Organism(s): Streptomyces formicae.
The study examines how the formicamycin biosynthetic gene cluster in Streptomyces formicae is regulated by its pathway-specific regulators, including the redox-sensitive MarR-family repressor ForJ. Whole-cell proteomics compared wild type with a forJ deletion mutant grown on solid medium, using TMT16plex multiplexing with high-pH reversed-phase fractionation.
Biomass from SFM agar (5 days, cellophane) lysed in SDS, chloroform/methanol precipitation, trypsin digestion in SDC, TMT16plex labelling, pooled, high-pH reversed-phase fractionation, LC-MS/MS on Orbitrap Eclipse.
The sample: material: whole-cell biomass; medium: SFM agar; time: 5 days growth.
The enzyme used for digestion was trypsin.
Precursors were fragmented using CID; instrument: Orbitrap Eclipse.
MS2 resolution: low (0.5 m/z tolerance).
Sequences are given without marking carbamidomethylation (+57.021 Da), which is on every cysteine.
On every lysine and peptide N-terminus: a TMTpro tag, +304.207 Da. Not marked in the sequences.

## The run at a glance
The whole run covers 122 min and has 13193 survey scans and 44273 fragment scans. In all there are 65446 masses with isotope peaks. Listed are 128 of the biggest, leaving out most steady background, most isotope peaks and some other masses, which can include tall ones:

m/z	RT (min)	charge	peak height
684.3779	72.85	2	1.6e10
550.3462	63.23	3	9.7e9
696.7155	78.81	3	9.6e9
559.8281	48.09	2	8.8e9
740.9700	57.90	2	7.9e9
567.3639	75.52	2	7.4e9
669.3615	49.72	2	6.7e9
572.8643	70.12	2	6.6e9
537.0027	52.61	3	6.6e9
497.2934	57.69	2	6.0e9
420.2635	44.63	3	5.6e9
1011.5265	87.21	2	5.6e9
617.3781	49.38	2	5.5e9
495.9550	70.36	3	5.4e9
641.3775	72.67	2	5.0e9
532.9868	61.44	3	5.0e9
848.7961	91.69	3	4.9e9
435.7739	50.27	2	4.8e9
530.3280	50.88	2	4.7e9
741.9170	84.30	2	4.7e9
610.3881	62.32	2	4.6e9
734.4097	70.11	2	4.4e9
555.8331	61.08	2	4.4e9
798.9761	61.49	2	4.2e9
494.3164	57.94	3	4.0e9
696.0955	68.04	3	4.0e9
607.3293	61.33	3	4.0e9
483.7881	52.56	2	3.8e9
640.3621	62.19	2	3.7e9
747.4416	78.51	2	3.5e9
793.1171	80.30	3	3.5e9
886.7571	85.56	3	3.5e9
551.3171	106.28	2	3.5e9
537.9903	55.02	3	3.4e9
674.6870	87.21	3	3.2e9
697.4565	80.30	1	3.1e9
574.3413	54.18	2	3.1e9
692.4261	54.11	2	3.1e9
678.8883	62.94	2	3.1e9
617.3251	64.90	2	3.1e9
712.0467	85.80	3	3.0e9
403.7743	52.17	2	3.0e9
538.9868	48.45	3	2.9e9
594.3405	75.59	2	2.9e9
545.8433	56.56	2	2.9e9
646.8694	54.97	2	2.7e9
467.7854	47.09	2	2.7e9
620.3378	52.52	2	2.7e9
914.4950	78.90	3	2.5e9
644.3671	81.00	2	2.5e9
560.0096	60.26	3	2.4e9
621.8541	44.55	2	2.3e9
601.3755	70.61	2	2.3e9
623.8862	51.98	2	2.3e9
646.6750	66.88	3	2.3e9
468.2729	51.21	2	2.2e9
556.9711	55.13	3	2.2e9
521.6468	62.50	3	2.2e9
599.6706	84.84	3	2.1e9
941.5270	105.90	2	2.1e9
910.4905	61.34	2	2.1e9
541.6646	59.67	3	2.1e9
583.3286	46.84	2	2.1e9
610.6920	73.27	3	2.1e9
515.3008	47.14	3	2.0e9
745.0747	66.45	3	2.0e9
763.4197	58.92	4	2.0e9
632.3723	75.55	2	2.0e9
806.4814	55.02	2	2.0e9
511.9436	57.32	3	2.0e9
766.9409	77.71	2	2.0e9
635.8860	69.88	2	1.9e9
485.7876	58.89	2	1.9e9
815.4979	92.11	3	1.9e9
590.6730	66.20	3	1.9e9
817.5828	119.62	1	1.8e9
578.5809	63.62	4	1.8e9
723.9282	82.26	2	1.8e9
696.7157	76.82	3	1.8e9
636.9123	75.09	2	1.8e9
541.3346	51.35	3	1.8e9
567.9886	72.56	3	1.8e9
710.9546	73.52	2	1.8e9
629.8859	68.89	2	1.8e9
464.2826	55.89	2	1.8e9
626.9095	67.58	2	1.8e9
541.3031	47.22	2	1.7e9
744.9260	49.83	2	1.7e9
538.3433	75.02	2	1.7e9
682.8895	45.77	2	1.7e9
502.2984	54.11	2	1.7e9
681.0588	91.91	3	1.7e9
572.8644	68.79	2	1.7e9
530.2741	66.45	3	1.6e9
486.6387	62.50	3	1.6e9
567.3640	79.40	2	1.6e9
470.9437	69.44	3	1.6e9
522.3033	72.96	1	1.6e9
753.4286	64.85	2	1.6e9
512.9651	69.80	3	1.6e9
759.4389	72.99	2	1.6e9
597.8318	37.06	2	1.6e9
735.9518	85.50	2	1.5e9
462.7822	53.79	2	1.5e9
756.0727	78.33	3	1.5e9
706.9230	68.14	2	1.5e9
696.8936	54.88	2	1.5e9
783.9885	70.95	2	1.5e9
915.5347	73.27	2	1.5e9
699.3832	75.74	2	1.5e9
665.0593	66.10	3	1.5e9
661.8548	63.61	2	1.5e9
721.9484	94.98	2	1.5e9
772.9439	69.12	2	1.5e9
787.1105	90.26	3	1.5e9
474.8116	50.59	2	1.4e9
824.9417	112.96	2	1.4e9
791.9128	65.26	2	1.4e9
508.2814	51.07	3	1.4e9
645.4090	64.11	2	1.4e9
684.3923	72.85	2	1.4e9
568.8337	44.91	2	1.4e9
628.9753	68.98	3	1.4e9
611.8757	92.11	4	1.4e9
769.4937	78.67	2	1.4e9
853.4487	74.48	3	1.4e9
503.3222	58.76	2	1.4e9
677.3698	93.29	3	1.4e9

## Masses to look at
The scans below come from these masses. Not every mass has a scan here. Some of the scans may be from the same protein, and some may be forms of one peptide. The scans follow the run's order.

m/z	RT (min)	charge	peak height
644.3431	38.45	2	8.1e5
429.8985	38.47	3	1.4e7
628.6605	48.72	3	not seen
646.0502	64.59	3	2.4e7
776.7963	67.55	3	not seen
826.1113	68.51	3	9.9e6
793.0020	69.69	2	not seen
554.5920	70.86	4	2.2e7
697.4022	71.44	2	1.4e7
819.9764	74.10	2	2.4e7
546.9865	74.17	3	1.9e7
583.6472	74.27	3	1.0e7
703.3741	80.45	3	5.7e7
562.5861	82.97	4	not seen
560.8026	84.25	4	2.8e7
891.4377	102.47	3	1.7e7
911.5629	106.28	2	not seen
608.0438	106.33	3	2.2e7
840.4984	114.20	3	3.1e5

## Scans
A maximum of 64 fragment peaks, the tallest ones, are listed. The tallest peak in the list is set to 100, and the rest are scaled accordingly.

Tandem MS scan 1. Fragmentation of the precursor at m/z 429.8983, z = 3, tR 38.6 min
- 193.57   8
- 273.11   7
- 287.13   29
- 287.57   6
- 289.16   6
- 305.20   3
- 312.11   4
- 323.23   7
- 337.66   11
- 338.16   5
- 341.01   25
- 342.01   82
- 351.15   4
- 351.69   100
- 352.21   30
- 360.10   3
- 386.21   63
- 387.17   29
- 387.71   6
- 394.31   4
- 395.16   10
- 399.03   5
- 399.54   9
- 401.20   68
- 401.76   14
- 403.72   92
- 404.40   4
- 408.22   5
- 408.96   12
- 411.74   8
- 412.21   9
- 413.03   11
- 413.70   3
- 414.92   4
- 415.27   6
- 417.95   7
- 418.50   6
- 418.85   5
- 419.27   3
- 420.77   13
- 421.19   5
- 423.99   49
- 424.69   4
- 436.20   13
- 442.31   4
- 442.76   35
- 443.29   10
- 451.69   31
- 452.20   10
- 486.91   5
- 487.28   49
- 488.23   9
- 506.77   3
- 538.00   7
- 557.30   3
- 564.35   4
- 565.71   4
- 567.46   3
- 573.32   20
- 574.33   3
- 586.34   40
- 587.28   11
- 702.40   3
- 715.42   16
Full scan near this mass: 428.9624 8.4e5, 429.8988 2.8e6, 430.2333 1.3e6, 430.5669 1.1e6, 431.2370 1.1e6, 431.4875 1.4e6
Assignment: MHEVTPGGR - secure
Explained peaks:
- 289.16: y3
- 386.21: y4
- 487.28: y5
- 586.34: y6
- 715.42: y7
- 436.20: b1
- 573.32: b2
- 287.13: b2(2+)
- 702.40: b3
- 351.69: b3(2+)
- 401.20: b4(2+)
- 451.69: b5(2+)
- 557.30: b8(2+)
- 442.76: b5-H2O(2+)
- 408.22: a1
- 423.99: prec-H2O(3+)
- 488.23: y5 M+1
- 574.33: b2 M+1
- 587.28: y6 M+1

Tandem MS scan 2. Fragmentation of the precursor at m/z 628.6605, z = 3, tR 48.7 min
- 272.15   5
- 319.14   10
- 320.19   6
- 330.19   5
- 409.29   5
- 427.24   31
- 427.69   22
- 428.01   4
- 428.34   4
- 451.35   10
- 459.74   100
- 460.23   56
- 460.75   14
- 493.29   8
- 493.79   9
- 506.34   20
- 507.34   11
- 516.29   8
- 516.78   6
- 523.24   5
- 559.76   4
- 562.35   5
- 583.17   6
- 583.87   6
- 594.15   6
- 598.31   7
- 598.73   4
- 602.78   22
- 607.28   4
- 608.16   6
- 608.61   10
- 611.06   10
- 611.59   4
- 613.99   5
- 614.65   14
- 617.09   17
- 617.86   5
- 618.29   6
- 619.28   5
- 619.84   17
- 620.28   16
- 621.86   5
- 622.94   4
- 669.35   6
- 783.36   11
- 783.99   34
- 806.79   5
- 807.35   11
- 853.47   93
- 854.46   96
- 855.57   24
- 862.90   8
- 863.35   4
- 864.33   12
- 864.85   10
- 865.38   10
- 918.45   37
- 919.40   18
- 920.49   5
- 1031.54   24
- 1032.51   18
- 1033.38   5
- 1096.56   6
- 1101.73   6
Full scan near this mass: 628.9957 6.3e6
Assignment: QEAGGNGLPSYPHPR - secure
Explained peaks:
- 272.15: y2
- 409.29: y3
- 506.34: y4
- 669.35: y5
- 853.47: y7
- 427.24: y7(2+)
- 562.35: b2
- 918.45: b7
- 459.74: b7(2+)
- 1031.54: b8
- 516.29: b8(2+)
- 608.61: b10(2+)
- 807.35: b13(2+)
- 919.40: b7 M+1
- 1032.51: b8 M+1

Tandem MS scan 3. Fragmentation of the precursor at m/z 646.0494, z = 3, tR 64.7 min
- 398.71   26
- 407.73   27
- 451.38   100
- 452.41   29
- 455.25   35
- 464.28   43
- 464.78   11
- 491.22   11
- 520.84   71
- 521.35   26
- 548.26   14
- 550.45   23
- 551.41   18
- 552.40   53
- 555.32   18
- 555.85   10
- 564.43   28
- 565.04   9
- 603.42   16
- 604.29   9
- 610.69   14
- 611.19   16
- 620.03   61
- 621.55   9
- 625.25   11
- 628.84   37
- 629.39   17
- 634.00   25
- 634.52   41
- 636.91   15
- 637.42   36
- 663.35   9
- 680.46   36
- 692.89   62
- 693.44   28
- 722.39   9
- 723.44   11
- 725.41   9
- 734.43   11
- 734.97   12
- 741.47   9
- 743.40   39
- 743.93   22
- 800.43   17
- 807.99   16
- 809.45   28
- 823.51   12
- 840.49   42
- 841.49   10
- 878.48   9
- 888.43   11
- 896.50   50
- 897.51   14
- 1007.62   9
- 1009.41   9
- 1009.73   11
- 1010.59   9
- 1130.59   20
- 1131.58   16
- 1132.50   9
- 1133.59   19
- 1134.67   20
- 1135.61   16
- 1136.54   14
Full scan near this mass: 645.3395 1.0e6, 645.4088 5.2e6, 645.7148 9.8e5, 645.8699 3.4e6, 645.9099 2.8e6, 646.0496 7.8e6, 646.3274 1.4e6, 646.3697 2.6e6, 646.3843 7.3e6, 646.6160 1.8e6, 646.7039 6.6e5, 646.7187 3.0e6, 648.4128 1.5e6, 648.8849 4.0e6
Assignment: SALHTIISEQTK - secure
Explained peaks:
- 451.38: y1
- 552.40: y2
- 680.46: y3
- 809.45: y4
- 896.50: y5
- 407.73: b5(2+)
- 464.28: b6(2+)
- 520.84: b7(2+)
- 564.43: b8(2+)
- 628.84: b9(2+)
- 692.89: b10(2+)
- 743.40: b11(2+)
- 878.48: y5-H2O
- 620.03: b9-H2O(2+)
- 452.41: y1 M+1
- 897.51: y5 M+1

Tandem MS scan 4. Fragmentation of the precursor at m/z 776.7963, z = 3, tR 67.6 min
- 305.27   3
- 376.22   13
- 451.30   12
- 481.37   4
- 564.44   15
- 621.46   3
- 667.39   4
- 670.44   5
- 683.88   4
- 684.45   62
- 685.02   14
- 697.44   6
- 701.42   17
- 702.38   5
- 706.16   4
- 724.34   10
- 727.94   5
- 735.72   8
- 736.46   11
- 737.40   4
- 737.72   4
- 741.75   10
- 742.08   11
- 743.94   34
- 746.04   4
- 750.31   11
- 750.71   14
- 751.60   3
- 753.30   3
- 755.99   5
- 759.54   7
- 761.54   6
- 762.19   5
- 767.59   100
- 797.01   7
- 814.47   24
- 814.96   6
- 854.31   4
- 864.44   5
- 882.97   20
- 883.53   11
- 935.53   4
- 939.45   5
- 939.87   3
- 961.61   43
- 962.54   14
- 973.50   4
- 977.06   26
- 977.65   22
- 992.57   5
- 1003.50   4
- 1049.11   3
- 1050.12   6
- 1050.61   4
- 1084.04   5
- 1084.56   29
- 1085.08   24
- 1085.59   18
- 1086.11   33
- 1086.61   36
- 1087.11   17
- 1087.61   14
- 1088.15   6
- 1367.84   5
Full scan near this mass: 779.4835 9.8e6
Assignment: APLDYAKPGAGDIK - secure
Explained peaks:
- 451.30: y1
- 564.44: y2
- 736.46: y4
- 961.61: y7
- 481.37: y7(2+)
- 697.44: y8(2+)
- 814.47: y10(2+)
- 977.06: y13(2+)
- 376.22: b1
- 701.42: b4
- 935.53: b6
- 1367.84: b7
- 684.45: b7(2+)
- 761.54: b9(2+)
- 797.01: b10(2+)
- 882.97: b12(2+)
- 939.45: b13(2+)
- 702.38: b4 M+1
- 737.40: y4 M+1
- 962.54: y7 M+1

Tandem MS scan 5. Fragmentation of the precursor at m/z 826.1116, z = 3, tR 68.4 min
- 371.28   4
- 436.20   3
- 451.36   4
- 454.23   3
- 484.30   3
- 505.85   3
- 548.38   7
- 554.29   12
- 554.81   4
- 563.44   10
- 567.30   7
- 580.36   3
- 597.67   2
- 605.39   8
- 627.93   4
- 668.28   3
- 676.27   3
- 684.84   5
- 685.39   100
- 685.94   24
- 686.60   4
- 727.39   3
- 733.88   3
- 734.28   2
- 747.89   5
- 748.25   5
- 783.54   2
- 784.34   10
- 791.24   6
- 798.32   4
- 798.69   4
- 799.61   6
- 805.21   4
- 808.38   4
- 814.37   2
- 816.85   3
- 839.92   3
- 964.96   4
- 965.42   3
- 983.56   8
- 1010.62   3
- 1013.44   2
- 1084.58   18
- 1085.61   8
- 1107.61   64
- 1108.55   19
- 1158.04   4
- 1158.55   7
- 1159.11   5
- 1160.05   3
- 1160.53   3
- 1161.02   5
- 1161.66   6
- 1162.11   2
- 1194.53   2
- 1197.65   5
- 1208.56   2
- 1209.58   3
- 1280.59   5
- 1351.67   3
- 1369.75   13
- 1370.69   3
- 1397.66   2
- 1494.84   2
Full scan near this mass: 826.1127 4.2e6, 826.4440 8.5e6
Assignment: KWSDEDPPDAFEK - secure
Explained peaks:
- 451.36: y1
- 580.36: y2
- 727.39: y3
- 798.32: y4
- 1107.61: y7
- 554.29: y7(2+)
- 1369.75: b6
- 685.39: b6(2+)
- 839.92: b9(2+)
- 563.44: b4(2+) or y2-NH3
- 1108.55: y7 M+1
- 1370.69: b6 M+1

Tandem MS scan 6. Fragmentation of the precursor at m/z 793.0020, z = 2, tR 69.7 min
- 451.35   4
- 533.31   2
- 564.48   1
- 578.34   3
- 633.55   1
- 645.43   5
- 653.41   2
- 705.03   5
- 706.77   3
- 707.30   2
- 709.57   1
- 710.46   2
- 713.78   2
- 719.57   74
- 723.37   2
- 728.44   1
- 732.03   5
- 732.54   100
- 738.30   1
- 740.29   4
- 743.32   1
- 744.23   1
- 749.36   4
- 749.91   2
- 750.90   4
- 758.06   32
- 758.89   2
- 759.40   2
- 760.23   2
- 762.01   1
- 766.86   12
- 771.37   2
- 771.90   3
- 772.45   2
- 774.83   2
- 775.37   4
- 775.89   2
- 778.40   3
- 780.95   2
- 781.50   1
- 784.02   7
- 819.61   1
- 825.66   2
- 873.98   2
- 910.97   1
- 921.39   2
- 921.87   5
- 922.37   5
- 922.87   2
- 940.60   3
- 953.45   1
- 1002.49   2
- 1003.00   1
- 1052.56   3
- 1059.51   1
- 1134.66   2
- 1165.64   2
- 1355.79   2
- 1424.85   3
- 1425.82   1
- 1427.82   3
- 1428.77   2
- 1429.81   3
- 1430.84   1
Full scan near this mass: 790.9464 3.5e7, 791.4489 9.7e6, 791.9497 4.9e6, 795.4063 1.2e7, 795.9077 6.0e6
Assignment: IGGITQFLK - probable
Explained peaks:
- 451.35: y1
- 940.60: y5
- 645.43: b4
- 1134.66: b8
- 784.02: prec-H2O(2+)

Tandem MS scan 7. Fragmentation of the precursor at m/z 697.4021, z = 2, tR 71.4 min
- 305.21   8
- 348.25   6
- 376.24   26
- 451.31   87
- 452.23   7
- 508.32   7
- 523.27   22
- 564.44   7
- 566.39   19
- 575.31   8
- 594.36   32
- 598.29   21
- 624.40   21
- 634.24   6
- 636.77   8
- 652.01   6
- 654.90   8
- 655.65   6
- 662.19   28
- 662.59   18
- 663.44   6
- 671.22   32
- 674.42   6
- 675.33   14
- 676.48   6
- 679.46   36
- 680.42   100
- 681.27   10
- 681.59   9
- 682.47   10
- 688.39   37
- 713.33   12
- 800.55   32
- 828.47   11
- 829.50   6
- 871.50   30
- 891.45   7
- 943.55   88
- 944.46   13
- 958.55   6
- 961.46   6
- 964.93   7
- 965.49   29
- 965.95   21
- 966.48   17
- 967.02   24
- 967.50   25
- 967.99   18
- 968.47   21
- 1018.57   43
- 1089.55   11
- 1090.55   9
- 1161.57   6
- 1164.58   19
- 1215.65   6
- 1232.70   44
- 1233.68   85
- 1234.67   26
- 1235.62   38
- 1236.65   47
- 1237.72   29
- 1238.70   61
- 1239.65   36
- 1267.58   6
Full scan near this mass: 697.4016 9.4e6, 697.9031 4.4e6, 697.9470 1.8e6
Assignment: AFASFDK - secure
Explained peaks:
- 451.31: y1
- 713.33: y3
- 800.55: y4
- 871.50: y5
- 1018.57: y6
- 376.24: b1
- 523.27: b2
- 594.36: b3
- 828.47: b5
- 943.55: b6
- 348.25: a1
- 566.39: y2 or a3
- 688.39: prec-H2O(2+)
- 452.23: y1 M+1
- 829.50: b5 M+1
- 944.46: b6 M+1

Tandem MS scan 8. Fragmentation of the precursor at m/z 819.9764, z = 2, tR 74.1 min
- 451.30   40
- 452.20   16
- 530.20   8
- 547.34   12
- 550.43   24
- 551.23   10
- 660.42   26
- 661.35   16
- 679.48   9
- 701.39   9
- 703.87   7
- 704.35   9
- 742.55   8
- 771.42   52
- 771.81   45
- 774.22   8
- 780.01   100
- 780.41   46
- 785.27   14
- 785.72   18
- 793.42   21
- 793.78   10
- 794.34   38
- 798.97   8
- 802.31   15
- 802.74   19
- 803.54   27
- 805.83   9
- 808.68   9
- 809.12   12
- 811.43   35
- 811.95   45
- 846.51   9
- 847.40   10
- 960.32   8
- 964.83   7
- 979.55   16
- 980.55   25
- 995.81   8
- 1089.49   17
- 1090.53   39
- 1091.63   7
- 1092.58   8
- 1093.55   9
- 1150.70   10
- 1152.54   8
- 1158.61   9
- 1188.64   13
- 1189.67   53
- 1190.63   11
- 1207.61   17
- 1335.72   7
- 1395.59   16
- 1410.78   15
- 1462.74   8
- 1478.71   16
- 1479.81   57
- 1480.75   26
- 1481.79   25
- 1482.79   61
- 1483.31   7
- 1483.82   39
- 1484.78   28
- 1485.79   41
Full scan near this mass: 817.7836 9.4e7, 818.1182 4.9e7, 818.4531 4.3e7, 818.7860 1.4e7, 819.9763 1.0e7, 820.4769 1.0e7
Assignment: GANLWNEVK - secure
Explained peaks:
- 451.30: y1
- 550.43: y2
- 679.48: y3
- 793.42: y4
- 979.55: y5
- 1092.58: y6
- 547.34: b3
- 660.42: b4
- 846.51: b5
- 1089.49: b7
- 1188.64: b8
- 1189.67: y7-NH3
- 530.20: b3-NH3
- 811.43: prec-H2O(2+)
- 811.95: prec-NH3(2+)
- 452.20: y1 M+1
- 551.23: y2 M+1
- 1190.63: y7-NH3 M+1

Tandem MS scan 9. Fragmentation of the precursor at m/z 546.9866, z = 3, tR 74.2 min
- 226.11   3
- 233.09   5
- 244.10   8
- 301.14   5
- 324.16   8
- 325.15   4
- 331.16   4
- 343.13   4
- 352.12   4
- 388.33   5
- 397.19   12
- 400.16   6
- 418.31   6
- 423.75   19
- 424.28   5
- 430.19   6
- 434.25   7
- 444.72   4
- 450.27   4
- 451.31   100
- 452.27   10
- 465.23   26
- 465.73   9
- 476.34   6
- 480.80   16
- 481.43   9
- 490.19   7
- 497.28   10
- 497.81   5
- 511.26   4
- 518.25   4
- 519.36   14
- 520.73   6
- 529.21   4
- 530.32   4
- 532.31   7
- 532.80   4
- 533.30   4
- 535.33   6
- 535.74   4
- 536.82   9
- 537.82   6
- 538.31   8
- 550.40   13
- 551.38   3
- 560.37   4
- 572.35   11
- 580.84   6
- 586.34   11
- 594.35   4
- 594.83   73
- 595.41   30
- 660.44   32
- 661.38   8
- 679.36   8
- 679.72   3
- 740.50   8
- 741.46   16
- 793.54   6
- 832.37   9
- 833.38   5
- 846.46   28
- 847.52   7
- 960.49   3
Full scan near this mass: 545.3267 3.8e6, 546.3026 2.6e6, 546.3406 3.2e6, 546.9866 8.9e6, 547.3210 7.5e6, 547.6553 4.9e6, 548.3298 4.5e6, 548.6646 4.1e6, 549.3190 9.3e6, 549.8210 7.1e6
Same neutral mass as scan 8, at another charge and at about the same time. Recurring here: that scan's b4, b5, y1, y2, y3 and y4.
Assignment: GANLWNEVK - secure
Explained peaks:
- 451.31: y1
- 550.40: y2
- 679.36: y3
- 793.54: y4
- 397.19: y4(2+)
- 660.44: b4
- 846.46: b5
- 423.75: b5(2+)
- 960.49: b6
- 480.80: b6(2+)
- 594.83: b8(2+)
- 519.36: a3
- 452.27: y1 M+1
- 551.38: y2 M+1
- 661.38: b4 M+1
- 847.52: b5 M+1

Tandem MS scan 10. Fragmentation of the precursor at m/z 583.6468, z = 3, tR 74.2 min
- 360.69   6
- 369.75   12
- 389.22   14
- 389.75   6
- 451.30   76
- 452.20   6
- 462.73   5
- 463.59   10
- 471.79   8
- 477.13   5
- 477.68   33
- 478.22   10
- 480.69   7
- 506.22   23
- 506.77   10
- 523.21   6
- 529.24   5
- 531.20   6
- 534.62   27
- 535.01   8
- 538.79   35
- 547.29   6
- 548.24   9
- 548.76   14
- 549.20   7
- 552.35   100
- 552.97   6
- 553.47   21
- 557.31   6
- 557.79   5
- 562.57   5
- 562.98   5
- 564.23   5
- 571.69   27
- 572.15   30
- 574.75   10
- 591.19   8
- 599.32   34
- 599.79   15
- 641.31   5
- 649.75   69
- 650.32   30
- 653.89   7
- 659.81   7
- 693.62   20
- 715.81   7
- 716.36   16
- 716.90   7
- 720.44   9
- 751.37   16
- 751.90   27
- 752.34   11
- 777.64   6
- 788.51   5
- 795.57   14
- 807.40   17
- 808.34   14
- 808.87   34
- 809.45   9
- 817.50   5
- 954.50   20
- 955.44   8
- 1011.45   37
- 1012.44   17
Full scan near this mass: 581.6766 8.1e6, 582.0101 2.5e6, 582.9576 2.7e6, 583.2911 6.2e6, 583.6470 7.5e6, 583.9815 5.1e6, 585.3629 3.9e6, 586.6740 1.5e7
Assignment: MQENFGWTK - secure
Explained peaks:
- 451.30: y1
- 552.35: y2
- 369.75: y3(2+)
- 795.57: y4
- 471.79: y5(2+)
- 564.23: b2
- 807.40: b4
- 954.50: b5
- 477.68: b5(2+)
- 1011.45: b6
- 506.22: b6(2+)
- 599.32: b7(2+)
- 649.75: b8(2+)
- 720.44: y3-H2O
- 547.29: b2-NH3
- 452.20: y1 M+1
- 955.44: b5 M+1
- 1012.44: b6 M+1

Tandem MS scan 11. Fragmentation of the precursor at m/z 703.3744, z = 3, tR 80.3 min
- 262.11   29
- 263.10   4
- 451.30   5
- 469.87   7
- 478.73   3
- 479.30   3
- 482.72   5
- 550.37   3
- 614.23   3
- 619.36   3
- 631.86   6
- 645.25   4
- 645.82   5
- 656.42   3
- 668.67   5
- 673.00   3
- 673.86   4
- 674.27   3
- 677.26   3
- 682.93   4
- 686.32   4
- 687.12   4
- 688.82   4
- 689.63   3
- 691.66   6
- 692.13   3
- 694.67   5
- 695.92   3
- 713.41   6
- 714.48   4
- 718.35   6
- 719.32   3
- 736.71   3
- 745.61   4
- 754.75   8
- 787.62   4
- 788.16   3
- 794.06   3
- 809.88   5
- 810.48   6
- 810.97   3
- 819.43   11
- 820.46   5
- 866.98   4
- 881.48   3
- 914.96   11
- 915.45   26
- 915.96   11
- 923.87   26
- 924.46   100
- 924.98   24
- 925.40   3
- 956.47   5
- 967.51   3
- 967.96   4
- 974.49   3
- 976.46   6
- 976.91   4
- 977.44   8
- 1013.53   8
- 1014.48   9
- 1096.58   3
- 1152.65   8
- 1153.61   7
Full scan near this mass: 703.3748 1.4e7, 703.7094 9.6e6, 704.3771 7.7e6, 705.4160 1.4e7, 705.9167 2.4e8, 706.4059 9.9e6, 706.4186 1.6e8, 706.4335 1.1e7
Assignment: FGFGPATLGHTVEIDSR - secure
Explained peaks:
- 262.11: y2
- 619.36: y5
- 718.35: y6
- 819.43: y7
- 956.47: y8
- 478.73: y8(2+)
- 1013.53: y9
- 656.42: b3
- 713.41: b4
- 810.48: b5
- 881.48: b6
- 1152.65: b9
- 695.92: b11(2+)
- 745.61: b12(2+)
- 924.46: b15(2+)
- 967.51: b16(2+)
- 914.96: b15-H2O(2+)
- 719.32: y6 M+1
- 820.46: y7 M+1

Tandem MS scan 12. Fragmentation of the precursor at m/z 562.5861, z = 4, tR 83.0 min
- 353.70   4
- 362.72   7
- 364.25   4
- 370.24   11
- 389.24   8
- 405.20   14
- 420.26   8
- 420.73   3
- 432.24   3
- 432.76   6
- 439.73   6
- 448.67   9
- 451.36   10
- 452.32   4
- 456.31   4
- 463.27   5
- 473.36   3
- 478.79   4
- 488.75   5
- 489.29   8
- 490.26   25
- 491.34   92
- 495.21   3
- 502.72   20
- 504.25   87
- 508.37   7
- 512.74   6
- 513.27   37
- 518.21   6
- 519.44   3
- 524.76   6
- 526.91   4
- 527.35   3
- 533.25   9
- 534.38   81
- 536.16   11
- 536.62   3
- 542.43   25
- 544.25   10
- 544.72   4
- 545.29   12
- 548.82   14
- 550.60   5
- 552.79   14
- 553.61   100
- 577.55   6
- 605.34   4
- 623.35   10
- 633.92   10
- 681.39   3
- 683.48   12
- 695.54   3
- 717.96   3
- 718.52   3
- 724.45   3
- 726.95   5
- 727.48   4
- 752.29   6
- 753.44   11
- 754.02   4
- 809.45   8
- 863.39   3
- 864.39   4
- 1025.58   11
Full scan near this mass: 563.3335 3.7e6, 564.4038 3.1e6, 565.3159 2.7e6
Assignment: no reliable match

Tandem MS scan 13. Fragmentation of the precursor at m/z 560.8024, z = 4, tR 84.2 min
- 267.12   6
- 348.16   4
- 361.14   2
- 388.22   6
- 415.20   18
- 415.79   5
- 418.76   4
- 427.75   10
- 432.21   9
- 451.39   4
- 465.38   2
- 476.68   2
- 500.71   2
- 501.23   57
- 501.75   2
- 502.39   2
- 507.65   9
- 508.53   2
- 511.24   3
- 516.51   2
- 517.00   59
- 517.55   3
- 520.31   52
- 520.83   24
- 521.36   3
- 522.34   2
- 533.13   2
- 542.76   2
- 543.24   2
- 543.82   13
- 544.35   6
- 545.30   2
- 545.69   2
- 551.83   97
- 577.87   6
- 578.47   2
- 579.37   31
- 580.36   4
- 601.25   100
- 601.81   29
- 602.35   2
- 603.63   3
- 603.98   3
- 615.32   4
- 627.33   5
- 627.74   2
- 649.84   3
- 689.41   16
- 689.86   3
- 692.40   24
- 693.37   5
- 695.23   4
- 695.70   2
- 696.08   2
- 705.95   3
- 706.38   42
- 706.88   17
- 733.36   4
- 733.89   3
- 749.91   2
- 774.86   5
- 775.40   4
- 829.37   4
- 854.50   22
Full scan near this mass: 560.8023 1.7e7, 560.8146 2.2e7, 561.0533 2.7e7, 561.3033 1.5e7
Assignment: AWGRPVDDPLHLFAADR - secure
Explained peaks:
- 361.14: y3
- 432.21: y4
- 579.37: y5
- 692.40: y6
- 829.37: y7
- 520.31: y9(2+)
- 577.87: y10(2+)
- 733.36: y13(2+)
- 775.40: b4
- 543.82: b7(2+)
- 601.25: b8(2+)
- 649.84: b9(2+)
- 706.38: b10(2+)
- 517.00: b11(3+)
- 689.41: b16(3+)
- 854.50: b5-H2O
- 415.20: y4-NH3 or y7(2+)
- 580.36: y5 M+1
- 693.37: y6 M+1

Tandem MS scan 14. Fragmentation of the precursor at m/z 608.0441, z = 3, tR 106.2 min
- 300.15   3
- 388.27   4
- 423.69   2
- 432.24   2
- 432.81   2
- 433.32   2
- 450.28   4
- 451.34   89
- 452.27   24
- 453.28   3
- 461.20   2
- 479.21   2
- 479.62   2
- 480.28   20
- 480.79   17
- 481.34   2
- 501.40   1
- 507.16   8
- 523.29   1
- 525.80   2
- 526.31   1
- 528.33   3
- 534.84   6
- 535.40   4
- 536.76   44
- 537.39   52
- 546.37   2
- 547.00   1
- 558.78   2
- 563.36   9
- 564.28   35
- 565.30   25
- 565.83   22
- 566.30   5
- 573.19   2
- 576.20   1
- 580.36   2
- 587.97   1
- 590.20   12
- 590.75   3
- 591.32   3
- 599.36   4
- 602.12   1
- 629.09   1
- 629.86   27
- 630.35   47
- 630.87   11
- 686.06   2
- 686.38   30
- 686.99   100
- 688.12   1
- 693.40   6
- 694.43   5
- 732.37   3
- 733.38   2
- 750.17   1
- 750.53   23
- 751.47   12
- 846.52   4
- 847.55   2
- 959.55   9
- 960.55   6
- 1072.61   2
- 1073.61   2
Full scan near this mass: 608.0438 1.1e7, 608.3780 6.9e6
Assignment: LAIEDLIGELK - secure
Explained peaks:
- 451.34: y1
- 564.28: y2
- 693.40: y3
- 750.53: y4
- 432.24: y5(2+)
- 846.52: b5
- 959.55: b6
- 480.79: b6(2+)
- 1072.61: b7
- 536.76: b7(2+)
- 565.83: b8(2+)
- 630.35: b9(2+)
- 686.38: b10(2+)
- 732.37: y4-H2O
- 1073.61: y7-H2O
- 452.27: y1 M+1
- 751.47: y4 M+1
- 847.55: b5 M+1
- 960.55: b6 M+1

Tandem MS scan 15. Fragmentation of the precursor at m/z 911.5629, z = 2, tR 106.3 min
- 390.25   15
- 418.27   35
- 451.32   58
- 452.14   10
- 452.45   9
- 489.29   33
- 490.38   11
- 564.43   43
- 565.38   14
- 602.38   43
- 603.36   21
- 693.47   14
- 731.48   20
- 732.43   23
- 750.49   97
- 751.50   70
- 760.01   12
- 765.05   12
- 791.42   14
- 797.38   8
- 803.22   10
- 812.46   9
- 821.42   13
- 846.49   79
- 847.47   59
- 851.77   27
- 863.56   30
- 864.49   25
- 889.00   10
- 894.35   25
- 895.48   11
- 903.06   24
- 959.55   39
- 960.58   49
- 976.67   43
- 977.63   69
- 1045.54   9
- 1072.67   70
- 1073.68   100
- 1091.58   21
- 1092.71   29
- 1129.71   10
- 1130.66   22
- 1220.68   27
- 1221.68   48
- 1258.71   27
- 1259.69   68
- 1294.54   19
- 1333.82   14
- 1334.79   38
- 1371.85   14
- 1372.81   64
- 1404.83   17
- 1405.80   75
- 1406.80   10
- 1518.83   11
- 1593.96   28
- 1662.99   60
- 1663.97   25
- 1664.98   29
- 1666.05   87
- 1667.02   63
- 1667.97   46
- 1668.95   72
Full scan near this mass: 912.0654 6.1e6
Same neutral mass as scan 14, at another charge and at about the same time. The peaks in common include that scan's b5, b6, b7, y1, y2, y3 and y4.
Assignment: LAIEDLIGELK - secure
Explained peaks:
- 451.32: y1
- 564.43: y2
- 693.47: y3
- 750.49: y4
- 863.56: y5
- 976.67: y6
- 1091.58: y7
- 1220.68: y8
- 1333.82: y9
- 1404.83: y10
- 418.27: b1
- 489.29: b2
- 602.38: b3
- 731.48: b4
- 846.49: b5
- 959.55: b6
- 1072.67: b7
- 1129.71: b8
- 1258.71: b9
- 1371.85: b10
- 732.43: y4-H2O
- 390.25: a1
- 452.14: y1 M+1
- 490.38: b2 M+1
- 565.38: y2 M+1
- 603.36: b3 M+1

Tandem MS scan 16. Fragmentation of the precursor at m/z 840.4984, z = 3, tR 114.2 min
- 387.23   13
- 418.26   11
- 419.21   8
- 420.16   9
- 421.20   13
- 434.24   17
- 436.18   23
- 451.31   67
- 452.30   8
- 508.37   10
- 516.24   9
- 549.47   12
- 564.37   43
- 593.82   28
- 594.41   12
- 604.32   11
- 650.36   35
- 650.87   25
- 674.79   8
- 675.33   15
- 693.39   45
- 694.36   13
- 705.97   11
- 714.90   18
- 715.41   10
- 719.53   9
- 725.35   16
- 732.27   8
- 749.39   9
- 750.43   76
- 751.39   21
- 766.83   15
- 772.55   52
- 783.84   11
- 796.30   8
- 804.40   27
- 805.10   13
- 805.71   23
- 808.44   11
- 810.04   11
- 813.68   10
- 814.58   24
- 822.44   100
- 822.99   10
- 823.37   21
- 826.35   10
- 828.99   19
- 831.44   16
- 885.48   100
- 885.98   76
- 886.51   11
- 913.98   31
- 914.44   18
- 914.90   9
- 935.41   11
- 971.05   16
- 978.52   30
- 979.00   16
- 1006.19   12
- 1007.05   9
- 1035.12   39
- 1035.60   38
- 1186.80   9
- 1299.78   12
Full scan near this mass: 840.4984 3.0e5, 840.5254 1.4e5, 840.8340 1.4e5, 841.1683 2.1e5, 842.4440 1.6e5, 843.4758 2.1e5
Relative to scan 15, this peptide measures about 697.36 Da heavier. The peaks in common include scan 15's y1, y2, y3 and y4. Moved by the same mass: scan 15's b2 to 1186.80 (b9 here), b3 to 1299.78 (b10 here).
Assignment: ALDPISTLAIEDLIGELK - secure
Explained peaks:
- 451.31: y1
- 564.37: y2
- 693.39: y3
- 750.43: y4
- 810.04: y12(2+)
- 604.32: b3
- 814.58: b5
- 1186.80: b9
- 593.82: b9(2+)
- 1299.78: b10
- 650.36: b10(2+)
- 714.90: b11(2+)
- 772.55: b12(2+)
- 828.99: b13(2+)
- 885.48: b14(2+)
- 913.98: b15(2+)
- 978.52: b16(2+)
- 1035.12: b17(2+)
- 434.24: y1-NH3
- 732.27: y4-H2O
- 705.97: b11-H2O(2+)
- 452.30: y1 M+1
- 694.36: y3 M+1
- 751.39: y4 M+1

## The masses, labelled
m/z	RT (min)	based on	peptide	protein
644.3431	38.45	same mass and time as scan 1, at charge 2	MHEVTPGGR	Phosphate transport ATP-binding protein PstB (A0A291QAK4)
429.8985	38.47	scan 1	MHEVTPGGR	Phosphate transport ATP-binding protein PstB (A0A291QAK4)
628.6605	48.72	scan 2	QEAGGNGLPSYPHPR	Pyruvate dehydrogenase E1 component (A0A291Q6P7)
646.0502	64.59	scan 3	SALHTIISEQTK	Extracellular ribonuclease Bsn (A0A291QJ55)
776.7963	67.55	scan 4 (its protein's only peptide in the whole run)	APLDYAKPGAGDIK	Putative exported protease (A0A291QD07) (rests on one peptide)
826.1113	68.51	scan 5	KWSDEDPPDAFEK	Extracellular ribonuclease Bsn (A0A291QJ55)
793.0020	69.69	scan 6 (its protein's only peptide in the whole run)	IGGITQFLK	Mandelate racemase/muconate lactonizing enzyme family protein (A0ABY3WCE6) (rests on one peptide)
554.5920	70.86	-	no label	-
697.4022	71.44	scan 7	AFASFDK	Pyruvate dehydrogenase E1 component (A0A291Q6P7)
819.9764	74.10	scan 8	GANLWNEVK	Phosphate transport ATP-binding protein PstB (A0A291QAK4)
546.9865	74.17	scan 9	GANLWNEVK	Phosphate transport ATP-binding protein PstB (A0A291QAK4)
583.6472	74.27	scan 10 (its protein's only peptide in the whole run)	MQENFGWTK	Bacterioferritin (A0A291Q6J8) (rests on one peptide)
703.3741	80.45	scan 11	FGFGPATLGHTVEIDSR	Enhanced intracellular survival protein (A0A291QA97)
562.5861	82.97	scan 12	no label	-
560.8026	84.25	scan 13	AWGRPVDDPLHLFAADR	Enhanced intracellular survival protein (A0A291QA97)
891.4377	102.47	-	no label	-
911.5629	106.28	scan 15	LAIEDLIGELK	Phosphate transport ATP-binding protein PstB (A0A291QAK4)
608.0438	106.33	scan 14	LAIEDLIGELK	Phosphate transport ATP-binding protein PstB (A0A291QAK4)
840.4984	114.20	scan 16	ALDPISTLAIEDLIGELK	Phosphate transport ATP-binding protein PstB (A0A291QAK4)

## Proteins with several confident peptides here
- Scans 1, 8, 9, 14, 15 and 16: 4 peptides of Phosphate transport ATP-binding protein PstB (KY5_3812, A0A291QAK4). These scans cover residues 53-61, 131-139 and 178-195 of its 258 residues.
- Scans 2 and 7: 2 peptides of Pyruvate dehydrogenase E1 component (KY5_2168, A0A291Q6P7). These scans cover residues 174-188 and 492-498 of its 898 residues.
- Scans 3 and 5: 2 peptides of Extracellular ribonuclease Bsn (KY5_6584c, A0A291QJ55). These scans cover residues 65-76 and 234-246 of its 274 residues.
- Scans 11 and 13: 2 peptides of Enhanced intracellular survival protein (KY5_3702, A0A291QA97). These scans cover residues 127-143 and 270-286 of its 409 residues.